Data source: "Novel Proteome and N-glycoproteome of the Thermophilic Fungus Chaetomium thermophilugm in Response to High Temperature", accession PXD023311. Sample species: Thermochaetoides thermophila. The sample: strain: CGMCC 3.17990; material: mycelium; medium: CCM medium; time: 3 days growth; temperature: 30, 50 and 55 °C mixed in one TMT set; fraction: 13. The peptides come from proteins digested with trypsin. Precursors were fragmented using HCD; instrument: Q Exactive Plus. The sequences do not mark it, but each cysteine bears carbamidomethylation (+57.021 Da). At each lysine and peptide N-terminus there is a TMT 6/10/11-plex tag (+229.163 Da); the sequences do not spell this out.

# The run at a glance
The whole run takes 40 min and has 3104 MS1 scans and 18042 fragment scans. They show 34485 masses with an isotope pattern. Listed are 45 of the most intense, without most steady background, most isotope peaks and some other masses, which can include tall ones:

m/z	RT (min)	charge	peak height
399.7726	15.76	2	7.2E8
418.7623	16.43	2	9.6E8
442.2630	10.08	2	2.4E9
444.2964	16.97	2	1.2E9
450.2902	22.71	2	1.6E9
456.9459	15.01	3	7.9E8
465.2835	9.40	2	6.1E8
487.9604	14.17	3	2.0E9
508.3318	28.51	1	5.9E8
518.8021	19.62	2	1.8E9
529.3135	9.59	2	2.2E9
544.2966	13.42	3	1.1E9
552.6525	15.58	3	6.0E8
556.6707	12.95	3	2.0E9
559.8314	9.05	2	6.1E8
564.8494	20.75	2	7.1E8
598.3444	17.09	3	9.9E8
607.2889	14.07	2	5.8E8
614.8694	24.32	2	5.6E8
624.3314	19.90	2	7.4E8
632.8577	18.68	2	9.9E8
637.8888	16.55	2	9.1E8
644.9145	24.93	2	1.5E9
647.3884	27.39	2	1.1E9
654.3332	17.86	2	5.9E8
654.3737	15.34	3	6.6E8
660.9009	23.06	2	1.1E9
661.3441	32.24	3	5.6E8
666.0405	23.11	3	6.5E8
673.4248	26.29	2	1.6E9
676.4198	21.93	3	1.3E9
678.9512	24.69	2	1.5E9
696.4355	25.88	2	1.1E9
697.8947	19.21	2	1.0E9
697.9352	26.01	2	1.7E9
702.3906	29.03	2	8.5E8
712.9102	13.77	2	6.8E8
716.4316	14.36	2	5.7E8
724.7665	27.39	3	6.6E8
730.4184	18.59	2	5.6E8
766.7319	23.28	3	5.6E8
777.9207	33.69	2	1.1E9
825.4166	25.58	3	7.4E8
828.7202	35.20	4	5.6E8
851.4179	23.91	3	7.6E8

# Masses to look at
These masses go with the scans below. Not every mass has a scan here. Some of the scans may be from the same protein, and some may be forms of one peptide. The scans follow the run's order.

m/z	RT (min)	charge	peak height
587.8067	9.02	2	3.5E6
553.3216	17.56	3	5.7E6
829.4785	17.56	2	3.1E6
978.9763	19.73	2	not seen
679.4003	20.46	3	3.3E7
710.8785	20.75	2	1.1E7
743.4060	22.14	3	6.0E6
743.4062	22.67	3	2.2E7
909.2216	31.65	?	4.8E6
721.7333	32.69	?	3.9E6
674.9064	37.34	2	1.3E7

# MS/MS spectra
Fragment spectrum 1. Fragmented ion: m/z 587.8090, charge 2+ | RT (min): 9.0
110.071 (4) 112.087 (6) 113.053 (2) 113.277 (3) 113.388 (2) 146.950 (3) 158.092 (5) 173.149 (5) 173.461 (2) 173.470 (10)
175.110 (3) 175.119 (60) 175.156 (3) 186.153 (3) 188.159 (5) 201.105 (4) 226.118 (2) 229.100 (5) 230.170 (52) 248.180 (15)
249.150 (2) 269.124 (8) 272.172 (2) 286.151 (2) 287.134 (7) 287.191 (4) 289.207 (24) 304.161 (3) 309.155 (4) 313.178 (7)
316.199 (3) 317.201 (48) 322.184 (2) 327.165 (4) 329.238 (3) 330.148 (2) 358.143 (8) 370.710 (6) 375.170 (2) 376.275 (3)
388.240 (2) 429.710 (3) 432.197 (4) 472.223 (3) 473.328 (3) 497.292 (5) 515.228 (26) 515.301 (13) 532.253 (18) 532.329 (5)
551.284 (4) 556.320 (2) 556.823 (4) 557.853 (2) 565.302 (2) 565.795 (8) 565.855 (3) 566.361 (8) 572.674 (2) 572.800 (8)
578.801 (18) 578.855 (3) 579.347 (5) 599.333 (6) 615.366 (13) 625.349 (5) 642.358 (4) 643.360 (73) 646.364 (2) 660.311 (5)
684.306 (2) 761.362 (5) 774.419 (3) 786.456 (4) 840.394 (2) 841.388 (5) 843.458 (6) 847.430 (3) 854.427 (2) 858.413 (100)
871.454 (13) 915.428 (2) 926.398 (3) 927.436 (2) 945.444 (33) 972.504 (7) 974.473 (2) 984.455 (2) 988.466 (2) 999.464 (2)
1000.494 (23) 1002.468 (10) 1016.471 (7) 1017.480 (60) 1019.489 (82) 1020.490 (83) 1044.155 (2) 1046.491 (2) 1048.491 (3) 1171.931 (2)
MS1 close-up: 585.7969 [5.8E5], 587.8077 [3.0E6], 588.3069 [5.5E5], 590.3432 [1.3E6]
Call: SPTQPMER
ID confidence: confident
Peak labels:
| m/z | ion |
|---|---|
| 175.119 | y1 |
| 304.161 | y2 |
| 532.253 | y4 |
| 660.311 | y5 |
| 761.362 | y6 |
| 858.413 | y7 |
| 429.710 | y7^2+ |
| 317.201 | b1 |
| 515.301 | b3 |
| 643.360 | b4 |
| 871.454 | b6 |
| 1000.494 | b7 |
| 158.092 | y1-NH3 |
| 286.151 | y2-H2O |
| 287.134 | y2-NH3 |
| 515.228 | y4-NH3 |
| 840.394 | y7-H2O |
| 841.388 | y7-NH3 |
| 497.292 | b3-H2O |
| 625.349 | b4-H2O |
| 854.427 | b6-NH3 |
| 289.207 | a1 |
| 615.366 | a4 |
| 843.458 | a6 |
| 972.504 | a7 |
| 578.801 | precursor-H2O^2+ |
| 201.105 | int(PM-CO) |
| 226.118 | int(QP) |
| 229.100 | int(PM) |
| 309.155 | int(PTQ-H2O) |
| 327.165 | int(PTQ) |
| 358.143 | int(PME) |
| 112.087 | immonium R-NH3 |
| 230.170 | intact tag |

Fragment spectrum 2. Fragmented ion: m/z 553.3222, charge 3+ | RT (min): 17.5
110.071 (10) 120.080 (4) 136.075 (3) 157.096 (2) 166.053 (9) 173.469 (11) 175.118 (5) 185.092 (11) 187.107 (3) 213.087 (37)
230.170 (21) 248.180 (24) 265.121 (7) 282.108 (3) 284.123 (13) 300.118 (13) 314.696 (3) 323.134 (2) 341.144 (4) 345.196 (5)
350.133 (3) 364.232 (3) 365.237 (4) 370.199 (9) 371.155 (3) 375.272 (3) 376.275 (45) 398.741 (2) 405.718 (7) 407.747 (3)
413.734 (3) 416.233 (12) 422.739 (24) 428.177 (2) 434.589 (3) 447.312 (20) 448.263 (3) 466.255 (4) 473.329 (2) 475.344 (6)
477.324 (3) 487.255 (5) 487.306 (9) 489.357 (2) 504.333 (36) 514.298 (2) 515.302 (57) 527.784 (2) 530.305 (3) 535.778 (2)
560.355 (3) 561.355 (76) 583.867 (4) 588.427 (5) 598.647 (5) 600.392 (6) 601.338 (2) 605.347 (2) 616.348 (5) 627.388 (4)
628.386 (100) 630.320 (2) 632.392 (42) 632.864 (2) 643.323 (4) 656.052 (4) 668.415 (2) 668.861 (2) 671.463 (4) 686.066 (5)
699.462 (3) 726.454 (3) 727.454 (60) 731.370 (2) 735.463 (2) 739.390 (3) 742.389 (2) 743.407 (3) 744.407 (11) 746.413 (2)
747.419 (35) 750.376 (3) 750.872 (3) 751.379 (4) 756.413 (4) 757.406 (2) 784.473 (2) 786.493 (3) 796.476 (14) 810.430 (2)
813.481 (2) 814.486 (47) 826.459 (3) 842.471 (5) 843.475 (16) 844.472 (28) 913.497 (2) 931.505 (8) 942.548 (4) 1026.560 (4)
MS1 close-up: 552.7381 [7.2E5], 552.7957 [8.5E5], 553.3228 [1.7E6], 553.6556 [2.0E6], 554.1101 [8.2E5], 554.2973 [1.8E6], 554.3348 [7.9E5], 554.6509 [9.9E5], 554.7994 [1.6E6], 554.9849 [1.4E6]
Call: DAVIVSPDAGGAK
ID confidence: confident
Peak labels:
| m/z | ion |
|---|---|
| 376.275 | y1 |
| 447.312 | y2 |
| 504.333 | y3 |
| 561.355 | y4 |
| 632.392 | y5 |
| 747.419 | y6 |
| 844.472 | y7 |
| 422.739 | y7^2+ |
| 931.505 | y8 |
| 466.255 | y8^2+ |
| 345.196 | b1 |
| 416.233 | b2 |
| 515.302 | b3 |
| 628.386 | b4 |
| 727.454 | b5 |
| 814.486 | b6 |
| 1026.560 | b8 |
| 826.459 | y7-H2O |
| 413.734 | y7-H2O^2+ |
| 913.497 | y8-H2O |
| 796.476 | b6-H2O |
| 487.306 | a3 |
| 600.392 | a4 |
| 699.462 | a5 |
| 786.493 | a6 |
| 157.096 | int(SP-CO) |
| 185.092 | int(SP) |
| 187.107 | int(VS) |
| 213.087 | int(PD) |
| 282.108 | int(SPD-H2O) |
| 284.123 | int(PDA) |
| 300.118 | int(SPD) |
| 341.144 | int(PDAG) |
| 371.155 | int(SPDA) |
| 230.170 | intact tag |

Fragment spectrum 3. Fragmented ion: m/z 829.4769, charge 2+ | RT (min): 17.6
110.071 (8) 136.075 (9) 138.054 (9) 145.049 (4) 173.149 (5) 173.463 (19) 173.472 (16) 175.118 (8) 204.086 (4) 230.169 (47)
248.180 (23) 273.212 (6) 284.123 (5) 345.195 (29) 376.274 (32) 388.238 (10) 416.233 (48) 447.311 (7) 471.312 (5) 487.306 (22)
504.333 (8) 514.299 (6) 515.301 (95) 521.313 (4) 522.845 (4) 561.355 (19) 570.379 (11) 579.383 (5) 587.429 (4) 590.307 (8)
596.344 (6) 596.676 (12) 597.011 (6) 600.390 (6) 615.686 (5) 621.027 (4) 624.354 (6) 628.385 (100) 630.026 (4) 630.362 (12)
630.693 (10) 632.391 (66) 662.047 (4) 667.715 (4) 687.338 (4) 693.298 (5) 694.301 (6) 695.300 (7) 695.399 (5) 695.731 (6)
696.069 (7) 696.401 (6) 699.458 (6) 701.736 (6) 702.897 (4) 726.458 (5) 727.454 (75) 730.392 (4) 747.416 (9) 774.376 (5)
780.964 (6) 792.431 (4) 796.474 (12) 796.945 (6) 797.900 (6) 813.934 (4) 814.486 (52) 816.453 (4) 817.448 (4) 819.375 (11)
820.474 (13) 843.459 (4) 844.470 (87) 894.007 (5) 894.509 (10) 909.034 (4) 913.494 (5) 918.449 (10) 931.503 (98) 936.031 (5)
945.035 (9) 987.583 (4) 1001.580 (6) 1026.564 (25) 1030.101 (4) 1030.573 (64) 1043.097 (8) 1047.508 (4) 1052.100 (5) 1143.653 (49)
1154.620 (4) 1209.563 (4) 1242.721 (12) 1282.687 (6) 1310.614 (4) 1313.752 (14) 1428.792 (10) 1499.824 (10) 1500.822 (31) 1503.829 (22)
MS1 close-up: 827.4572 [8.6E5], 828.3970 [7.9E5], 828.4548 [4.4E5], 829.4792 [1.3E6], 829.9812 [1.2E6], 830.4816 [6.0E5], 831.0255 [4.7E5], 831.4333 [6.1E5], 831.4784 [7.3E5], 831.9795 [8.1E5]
The same neutral mass as scan 2, in a different charge state and at about the same time. Shared peaks include that scan's y1, y2, y3, y4, y5, y6, y7 and y8.
Call: DAVIVSPDAGGAK
ID confidence: confident
Peak labels:
| m/z | ion |
|---|---|
| 376.274 | y1 |
| 447.311 | y2 |
| 504.333 | y3 |
| 561.355 | y4 |
| 632.391 | y5 |
| 747.416 | y6 |
| 844.470 | y7 |
| 931.503 | y8 |
| 1030.573 | y9 |
| 1143.653 | y10 |
| 1242.721 | y11 |
| 1313.752 | y12 |
| 345.195 | b1 |
| 416.233 | b2 |
| 515.301 | b3 |
| 628.385 | b4 |
| 727.454 | b5 |
| 814.486 | b6 |
| 1026.564 | b8 |
| 1154.620 | b10 |
| 1282.687 | b12 |
| 730.392 | y6-NH3 |
| 913.494 | y8-H2O |
| 796.474 | b6-H2O |
| 388.238 | a2 |
| 487.306 | a3 |
| 600.390 | a4 |
| 699.458 | a5 |
| 820.474 | precursor-H2O^2+ |
| 284.123 | int(PDA) |
| 230.169 | intact tag |

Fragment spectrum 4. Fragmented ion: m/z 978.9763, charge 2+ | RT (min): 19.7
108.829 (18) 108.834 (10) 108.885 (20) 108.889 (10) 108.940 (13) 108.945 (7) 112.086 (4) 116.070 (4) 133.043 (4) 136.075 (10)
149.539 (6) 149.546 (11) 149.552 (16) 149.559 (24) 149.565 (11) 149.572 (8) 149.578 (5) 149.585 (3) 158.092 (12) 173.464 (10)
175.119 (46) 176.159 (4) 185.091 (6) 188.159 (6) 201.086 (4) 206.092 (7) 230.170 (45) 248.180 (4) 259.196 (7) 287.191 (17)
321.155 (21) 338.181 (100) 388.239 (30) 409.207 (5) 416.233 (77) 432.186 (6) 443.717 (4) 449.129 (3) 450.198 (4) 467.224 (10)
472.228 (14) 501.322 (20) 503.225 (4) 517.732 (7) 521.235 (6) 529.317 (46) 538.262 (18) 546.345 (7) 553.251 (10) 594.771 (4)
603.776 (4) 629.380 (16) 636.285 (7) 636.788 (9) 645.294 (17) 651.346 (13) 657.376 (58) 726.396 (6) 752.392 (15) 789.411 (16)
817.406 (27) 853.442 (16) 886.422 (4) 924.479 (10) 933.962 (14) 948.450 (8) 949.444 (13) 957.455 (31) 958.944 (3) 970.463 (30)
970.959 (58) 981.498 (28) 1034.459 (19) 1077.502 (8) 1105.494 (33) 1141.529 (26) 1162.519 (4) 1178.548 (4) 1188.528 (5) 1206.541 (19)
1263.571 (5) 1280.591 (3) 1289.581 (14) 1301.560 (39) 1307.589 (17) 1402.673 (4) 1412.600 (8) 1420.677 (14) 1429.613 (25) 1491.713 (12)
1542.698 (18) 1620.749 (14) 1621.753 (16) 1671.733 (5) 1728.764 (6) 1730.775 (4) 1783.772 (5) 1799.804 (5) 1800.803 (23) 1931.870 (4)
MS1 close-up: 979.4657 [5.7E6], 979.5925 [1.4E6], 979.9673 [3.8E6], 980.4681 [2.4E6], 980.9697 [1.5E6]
Call: not identified

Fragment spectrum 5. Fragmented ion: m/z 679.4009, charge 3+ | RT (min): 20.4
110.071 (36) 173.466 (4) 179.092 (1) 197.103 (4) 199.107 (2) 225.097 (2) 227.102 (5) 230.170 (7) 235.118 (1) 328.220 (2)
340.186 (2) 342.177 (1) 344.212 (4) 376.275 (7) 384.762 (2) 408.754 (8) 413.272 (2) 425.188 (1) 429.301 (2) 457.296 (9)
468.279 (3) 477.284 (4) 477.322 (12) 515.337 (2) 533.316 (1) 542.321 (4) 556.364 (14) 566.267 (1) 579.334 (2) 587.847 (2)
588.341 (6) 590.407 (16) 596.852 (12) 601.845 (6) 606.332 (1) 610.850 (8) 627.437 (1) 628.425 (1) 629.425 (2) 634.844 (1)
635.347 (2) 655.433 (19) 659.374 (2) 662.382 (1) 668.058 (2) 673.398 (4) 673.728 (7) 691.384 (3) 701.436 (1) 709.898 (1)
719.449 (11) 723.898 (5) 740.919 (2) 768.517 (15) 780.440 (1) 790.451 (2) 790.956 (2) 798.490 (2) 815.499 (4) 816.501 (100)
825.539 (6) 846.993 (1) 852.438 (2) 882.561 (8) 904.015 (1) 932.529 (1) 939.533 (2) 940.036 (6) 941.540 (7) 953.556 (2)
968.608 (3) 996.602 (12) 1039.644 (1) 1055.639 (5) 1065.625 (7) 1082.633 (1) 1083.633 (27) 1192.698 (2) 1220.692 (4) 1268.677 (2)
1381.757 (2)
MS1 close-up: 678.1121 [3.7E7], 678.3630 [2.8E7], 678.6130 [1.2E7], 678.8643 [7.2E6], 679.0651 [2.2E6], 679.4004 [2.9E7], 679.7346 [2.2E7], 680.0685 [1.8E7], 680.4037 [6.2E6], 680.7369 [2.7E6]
Call: NIVVLGGNSHPELTK
ID confidence: confident
Peak labels:
| m/z | ion |
|---|---|
| 376.275 | y1 |
| 477.322 | y2 |
| 590.407 | y3 |
| 719.449 | y4 |
| 816.501 | y5 |
| 408.754 | y5^2+ |
| 953.556 | y6 |
| 477.284 | y6^2+ |
| 606.332 | y9^2+ |
| 1268.677 | y10 |
| 634.844 | y10^2+ |
| 1381.757 | y11 |
| 691.384 | y11^2+ |
| 740.919 | y12^2+ |
| 790.451 | y13^2+ |
| 846.993 | y14^2+ |
| 344.212 | b1 |
| 457.296 | b2 |
| 556.364 | b3 |
| 655.433 | b4 |
| 768.517 | b5 |
| 825.539 | b6 |
| 882.561 | b7 |
| 996.602 | b8 |
| 1083.633 | b9 |
| 1220.692 | b10 |
| 610.850 | b10^2+ |
| 659.374 | b11^2+ |
| 723.898 | b12^2+ |
| 780.440 | b13^2+ |
| 701.436 | y4-H2O |
| 798.490 | y5-H2O |
| 468.279 | y6-H2O^2+ |
| 1065.625 | b9-H2O |
| 601.845 | b10-H2O^2+ |
| 429.301 | a2 |
| 627.437 | a4 |
| 968.608 | a8 |
| 1055.639 | a9 |
| 1192.698 | a10 |
| 673.398 | precursor-H2O^3+ |
| 673.728 | precursor-NH3^3+ |
| 197.103 | int(SH-CO) |
| 199.107 | int(PE-CO) |
| 225.097 | int(SH) |
| 227.102 | int(PE) |
| 235.118 | int(HP) |
| 340.186 | int(PEL) |
| 342.177 | int(LGGN) |
| 110.071 | immonium H |
| 230.170 | intact tag |
| 635.347 | y10^2+ isotope |
| 790.956 | y13^2+ isotope |

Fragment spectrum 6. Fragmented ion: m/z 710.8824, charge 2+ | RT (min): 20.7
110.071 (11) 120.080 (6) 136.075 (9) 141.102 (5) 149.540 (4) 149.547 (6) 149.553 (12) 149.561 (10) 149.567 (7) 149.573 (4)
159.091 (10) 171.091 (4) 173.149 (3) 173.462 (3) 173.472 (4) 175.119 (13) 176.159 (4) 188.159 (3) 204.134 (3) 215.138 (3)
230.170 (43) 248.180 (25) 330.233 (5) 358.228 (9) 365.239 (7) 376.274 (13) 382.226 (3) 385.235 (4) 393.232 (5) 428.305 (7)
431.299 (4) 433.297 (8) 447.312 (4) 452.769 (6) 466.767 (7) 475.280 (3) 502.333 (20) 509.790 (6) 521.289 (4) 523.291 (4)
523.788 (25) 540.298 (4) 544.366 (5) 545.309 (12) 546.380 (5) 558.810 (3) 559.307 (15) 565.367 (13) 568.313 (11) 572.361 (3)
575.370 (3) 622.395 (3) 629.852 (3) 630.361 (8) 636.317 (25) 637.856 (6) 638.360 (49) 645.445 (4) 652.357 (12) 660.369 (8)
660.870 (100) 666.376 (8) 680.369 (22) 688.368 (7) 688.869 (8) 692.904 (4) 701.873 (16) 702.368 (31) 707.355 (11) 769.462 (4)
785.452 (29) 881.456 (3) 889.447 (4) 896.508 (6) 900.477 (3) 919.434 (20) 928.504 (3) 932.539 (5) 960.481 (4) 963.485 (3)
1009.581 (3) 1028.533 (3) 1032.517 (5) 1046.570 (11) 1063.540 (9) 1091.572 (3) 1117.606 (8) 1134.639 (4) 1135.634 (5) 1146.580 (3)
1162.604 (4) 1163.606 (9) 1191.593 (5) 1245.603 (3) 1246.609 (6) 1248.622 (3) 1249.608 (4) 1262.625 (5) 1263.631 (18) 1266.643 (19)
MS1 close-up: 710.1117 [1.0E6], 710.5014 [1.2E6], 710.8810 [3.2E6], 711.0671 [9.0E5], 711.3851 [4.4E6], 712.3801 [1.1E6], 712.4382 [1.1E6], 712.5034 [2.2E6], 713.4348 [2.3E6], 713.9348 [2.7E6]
Call: QYDAPDLTLR
ID confidence: confident
Peak labels:
| m/z | ion |
|---|---|
| 175.119 | y1 |
| 502.333 | y4 |
| 785.452 | y7 |
| 393.232 | y7^2+ |
| 900.477 | y8 |
| 1063.540 | y9 |
| 358.228 | b1 |
| 521.289 | b2 |
| 636.317 | b3 |
| 707.355 | b4 |
| 919.434 | b6 |
| 1032.517 | b7 |
| 330.233 | a1 |
| 701.873 | precursor-H2O^2+ |
| 702.368 | precursor-NH3^2+ |
| 540.298 | int(PDLTL) |
| 136.075 | immonium Y |
| 230.170 | intact tag |

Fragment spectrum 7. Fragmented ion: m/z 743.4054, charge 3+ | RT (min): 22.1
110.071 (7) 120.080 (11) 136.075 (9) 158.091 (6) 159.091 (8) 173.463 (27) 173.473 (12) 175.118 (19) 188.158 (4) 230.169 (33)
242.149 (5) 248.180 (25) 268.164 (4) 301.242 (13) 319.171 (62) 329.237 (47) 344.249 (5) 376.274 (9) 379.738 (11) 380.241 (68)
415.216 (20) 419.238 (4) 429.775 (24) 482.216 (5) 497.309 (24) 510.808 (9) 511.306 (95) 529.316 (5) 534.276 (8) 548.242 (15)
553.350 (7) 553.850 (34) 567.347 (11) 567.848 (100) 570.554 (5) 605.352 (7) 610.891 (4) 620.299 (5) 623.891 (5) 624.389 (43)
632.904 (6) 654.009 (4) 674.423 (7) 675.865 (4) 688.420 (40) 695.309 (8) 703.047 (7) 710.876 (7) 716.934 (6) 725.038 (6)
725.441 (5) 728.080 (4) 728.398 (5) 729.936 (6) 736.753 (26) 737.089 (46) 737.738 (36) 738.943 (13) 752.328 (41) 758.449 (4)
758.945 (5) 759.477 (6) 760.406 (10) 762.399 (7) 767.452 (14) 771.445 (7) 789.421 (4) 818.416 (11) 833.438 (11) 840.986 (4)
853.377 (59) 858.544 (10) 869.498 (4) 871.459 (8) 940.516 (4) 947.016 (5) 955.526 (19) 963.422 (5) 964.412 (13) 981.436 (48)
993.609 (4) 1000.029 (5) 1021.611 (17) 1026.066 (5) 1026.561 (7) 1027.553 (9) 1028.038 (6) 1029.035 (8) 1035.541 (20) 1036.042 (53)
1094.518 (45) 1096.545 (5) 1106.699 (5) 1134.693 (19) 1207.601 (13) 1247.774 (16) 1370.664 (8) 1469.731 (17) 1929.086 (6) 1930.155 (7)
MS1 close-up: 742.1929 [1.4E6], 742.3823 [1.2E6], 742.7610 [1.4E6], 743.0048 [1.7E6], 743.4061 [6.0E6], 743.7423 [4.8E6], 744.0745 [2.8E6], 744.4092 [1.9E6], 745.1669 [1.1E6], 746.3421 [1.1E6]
Call: GKDVYIIQTGFGGN(deam)GSR
ID confidence: confident
Peak labels:
| m/z | ion |
|---|---|
| 175.118 | y1 |
| 319.171 | y3 |
| 548.242 | y6 |
| 695.309 | y7 |
| 752.328 | y8 |
| 853.377 | y9 |
| 981.436 | y10 |
| 1094.518 | y11 |
| 1207.601 | y12 |
| 1370.664 | y13 |
| 1469.731 | y14 |
| 759.477 | b3 |
| 380.241 | b3^2+ |
| 858.544 | b4 |
| 429.775 | b4^2+ |
| 1021.611 | b5 |
| 511.306 | b5^2+ |
| 1134.693 | b6 |
| 567.848 | b6^2+ |
| 1247.774 | b7 |
| 624.389 | b7^2+ |
| 688.420 | b8^2+ |
| 738.943 | b9^2+ |
| 767.452 | b10^2+ |
| 840.986 | b11^2+ |
| 869.498 | b12^2+ |
| 955.526 | b14^2+ |
| 1027.553 | b16^2+ |
| 158.091 | y1-NH3 |
| 963.422 | y10-H2O |
| 964.412 | y10-NH3 |
| 482.216 | y10-H2O^2+ |
| 729.936 | b9-H2O^2+ |
| 758.449 | b10-H2O^2+ |
| 758.945 | b10-NH3^2+ |
| 947.016 | b14-NH3^2+ |
| 993.609 | a5 |
| 1106.699 | a6 |
| 242.149 | int(IQ) |
| 120.080 | immonium F |
| 136.075 | immonium Y |
| 230.169 | intact tag |

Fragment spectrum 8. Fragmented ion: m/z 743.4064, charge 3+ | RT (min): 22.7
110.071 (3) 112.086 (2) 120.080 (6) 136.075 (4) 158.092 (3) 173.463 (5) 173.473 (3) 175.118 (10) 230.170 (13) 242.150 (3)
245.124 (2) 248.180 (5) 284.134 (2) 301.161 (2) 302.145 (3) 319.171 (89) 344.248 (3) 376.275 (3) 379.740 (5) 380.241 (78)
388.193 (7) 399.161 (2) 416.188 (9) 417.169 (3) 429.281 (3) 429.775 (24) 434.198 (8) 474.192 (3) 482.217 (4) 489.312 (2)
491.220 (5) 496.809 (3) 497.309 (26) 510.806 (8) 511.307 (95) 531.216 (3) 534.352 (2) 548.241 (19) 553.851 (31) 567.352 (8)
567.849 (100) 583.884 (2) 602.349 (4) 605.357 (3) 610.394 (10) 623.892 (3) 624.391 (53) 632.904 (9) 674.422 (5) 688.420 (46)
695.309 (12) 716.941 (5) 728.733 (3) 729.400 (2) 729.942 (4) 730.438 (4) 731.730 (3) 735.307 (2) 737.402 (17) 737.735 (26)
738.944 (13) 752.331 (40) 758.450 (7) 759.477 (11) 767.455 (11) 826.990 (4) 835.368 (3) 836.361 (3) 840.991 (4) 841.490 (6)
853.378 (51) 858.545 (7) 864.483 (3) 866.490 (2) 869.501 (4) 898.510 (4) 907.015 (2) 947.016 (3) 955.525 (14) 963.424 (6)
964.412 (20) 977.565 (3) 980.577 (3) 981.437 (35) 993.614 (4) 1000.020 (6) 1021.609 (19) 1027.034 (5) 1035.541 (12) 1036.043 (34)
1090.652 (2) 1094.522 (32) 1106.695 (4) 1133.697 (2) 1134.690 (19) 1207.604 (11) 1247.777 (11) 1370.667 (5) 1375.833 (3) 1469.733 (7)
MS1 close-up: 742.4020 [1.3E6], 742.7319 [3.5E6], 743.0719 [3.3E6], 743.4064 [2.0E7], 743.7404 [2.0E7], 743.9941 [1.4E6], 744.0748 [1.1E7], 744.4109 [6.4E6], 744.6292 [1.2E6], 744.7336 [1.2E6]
Same precursor as scan 7. The peaks in common include that scan's y7, y8, y9, y10, y11, y12, y13 and y14.
Call: GKDVYIIQTGFGGN(deam)GSR
ID confidence: confident
Peak labels:
| m/z | ion |
|---|---|
| 175.118 | y1 |
| 319.171 | y3 |
| 434.198 | y4 |
| 491.220 | y5 |
| 548.241 | y6 |
| 695.309 | y7 |
| 752.331 | y8 |
| 853.378 | y9 |
| 981.437 | y10 |
| 1094.522 | y11 |
| 1207.604 | y12 |
| 1370.667 | y13 |
| 1469.733 | y14 |
| 759.477 | b3 |
| 380.241 | b3^2+ |
| 858.545 | b4 |
| 429.775 | b4^2+ |
| 1021.609 | b5 |
| 511.307 | b5^2+ |
| 1134.690 | b6 |
| 567.849 | b6^2+ |
| 1247.777 | b7 |
| 624.391 | b7^2+ |
| 1375.833 | b8 |
| 688.420 | b8^2+ |
| 738.944 | b9^2+ |
| 767.455 | b10^2+ |
| 840.991 | b11^2+ |
| 869.501 | b12^2+ |
| 955.525 | b14^2+ |
| 158.092 | y1-NH3 |
| 245.124 | y2-NH3 |
| 301.161 | y3-H2O |
| 302.145 | y3-NH3 |
| 416.188 | y4-H2O |
| 417.169 | y4-NH3 |
| 474.192 | y5-NH3 |
| 531.216 | y6-NH3 |
| 735.307 | y8-NH3 |
| 835.368 | y9-H2O |
| 963.424 | y10-H2O |
| 964.412 | y10-NH3 |
| 482.217 | y10-H2O^2+ |
| 729.942 | b9-H2O^2+ |
| 730.438 | b9-NH3^2+ |
| 758.450 | b10-H2O^2+ |
| 947.016 | b14-NH3^2+ |
| 993.614 | a5 |
| 1106.695 | a6 |
| 737.402 | precursor-H2O^3+ |
| 737.735 | precursor-NH3^3+ |
| 242.150 | int(IQ) |
| 112.086 | immonium R-NH3 |
| 120.080 | immonium F |
| 136.075 | immonium Y |
| 230.170 | intact tag |
| 841.490 | b11^2+ isotope |

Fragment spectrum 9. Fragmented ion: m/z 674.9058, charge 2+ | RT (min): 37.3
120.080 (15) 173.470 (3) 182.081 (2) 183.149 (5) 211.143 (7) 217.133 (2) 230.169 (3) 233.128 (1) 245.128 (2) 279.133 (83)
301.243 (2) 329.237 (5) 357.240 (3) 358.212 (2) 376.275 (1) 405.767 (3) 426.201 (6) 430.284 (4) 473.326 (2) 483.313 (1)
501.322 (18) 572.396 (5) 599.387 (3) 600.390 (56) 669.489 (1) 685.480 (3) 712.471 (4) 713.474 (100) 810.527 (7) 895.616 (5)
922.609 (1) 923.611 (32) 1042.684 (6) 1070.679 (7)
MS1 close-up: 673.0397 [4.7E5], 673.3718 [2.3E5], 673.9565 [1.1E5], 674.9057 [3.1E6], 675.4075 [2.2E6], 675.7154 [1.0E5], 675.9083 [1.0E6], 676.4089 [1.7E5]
Call: VTAVLPLFPY
ID confidence: confident
Peak labels:
| m/z | ion |
|---|---|
| 182.081 | y1 |
| 279.133 | y2 |
| 426.201 | y3 |
| 329.237 | b1 |
| 430.284 | b2 |
| 501.322 | b3 |
| 600.390 | b4 |
| 713.474 | b5 |
| 810.527 | b6 |
| 923.611 | b7 |
| 1070.679 | b8 |
| 483.313 | b3-H2O |
| 301.243 | a1 |
| 473.326 | a3 |
| 572.396 | a4 |
| 685.480 | a5 |
| 895.616 | a7 |
| 1042.684 | a8 |
| 183.149 | int(LP-CO) |
| 211.143 | int(LP) |
| 217.133 | int(FP-CO) |
| 245.128 | int(FP) |
| 358.212 | int(PLF) |
| 120.080 | immonium F |
| 230.169 | intact tag |

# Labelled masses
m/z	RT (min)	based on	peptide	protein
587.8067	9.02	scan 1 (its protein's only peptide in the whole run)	SPTQPMER	Ubiquitin ligase activity-like protein (G0S608) (rests on one peptide)
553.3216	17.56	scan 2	DAVIVSPDAGGAK	a variant or close relative of ribose-phosphate diphosphokinase (G0RXY6)
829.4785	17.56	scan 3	DAVIVSPDAGGAK	a variant or close relative of ribose-phosphate diphosphokinase (G0RXY6)
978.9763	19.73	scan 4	not assigned	-
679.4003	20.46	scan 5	NIVVLGGNSHPELTK	ribose-phosphate diphosphokinase (G0RXY6)
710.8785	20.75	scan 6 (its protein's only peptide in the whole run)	QYDAPDLTLR	Putative response regulator protein (G0S0V7) (rests on one peptide)
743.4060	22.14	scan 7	GKDVYIIQTGFGGN(deam)GSR	ribose-phosphate diphosphokinase (G0RXY6)
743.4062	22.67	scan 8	GKDVYIIQTGFGGN(deam)GSR	ribose-phosphate diphosphokinase (G0RXY6)
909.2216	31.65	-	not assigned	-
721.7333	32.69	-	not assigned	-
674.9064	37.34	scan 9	VTAVLPLFPY	ribose-phosphate diphosphokinase (G0RXY6)

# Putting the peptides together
- Scans 2, 3, 5, 7, 8 and 9: 4 peptides of ribose-phosphate diphosphokinase (CTHT_0004740, G0RXY6, Chaetomium thermophilum) or of its close relatives.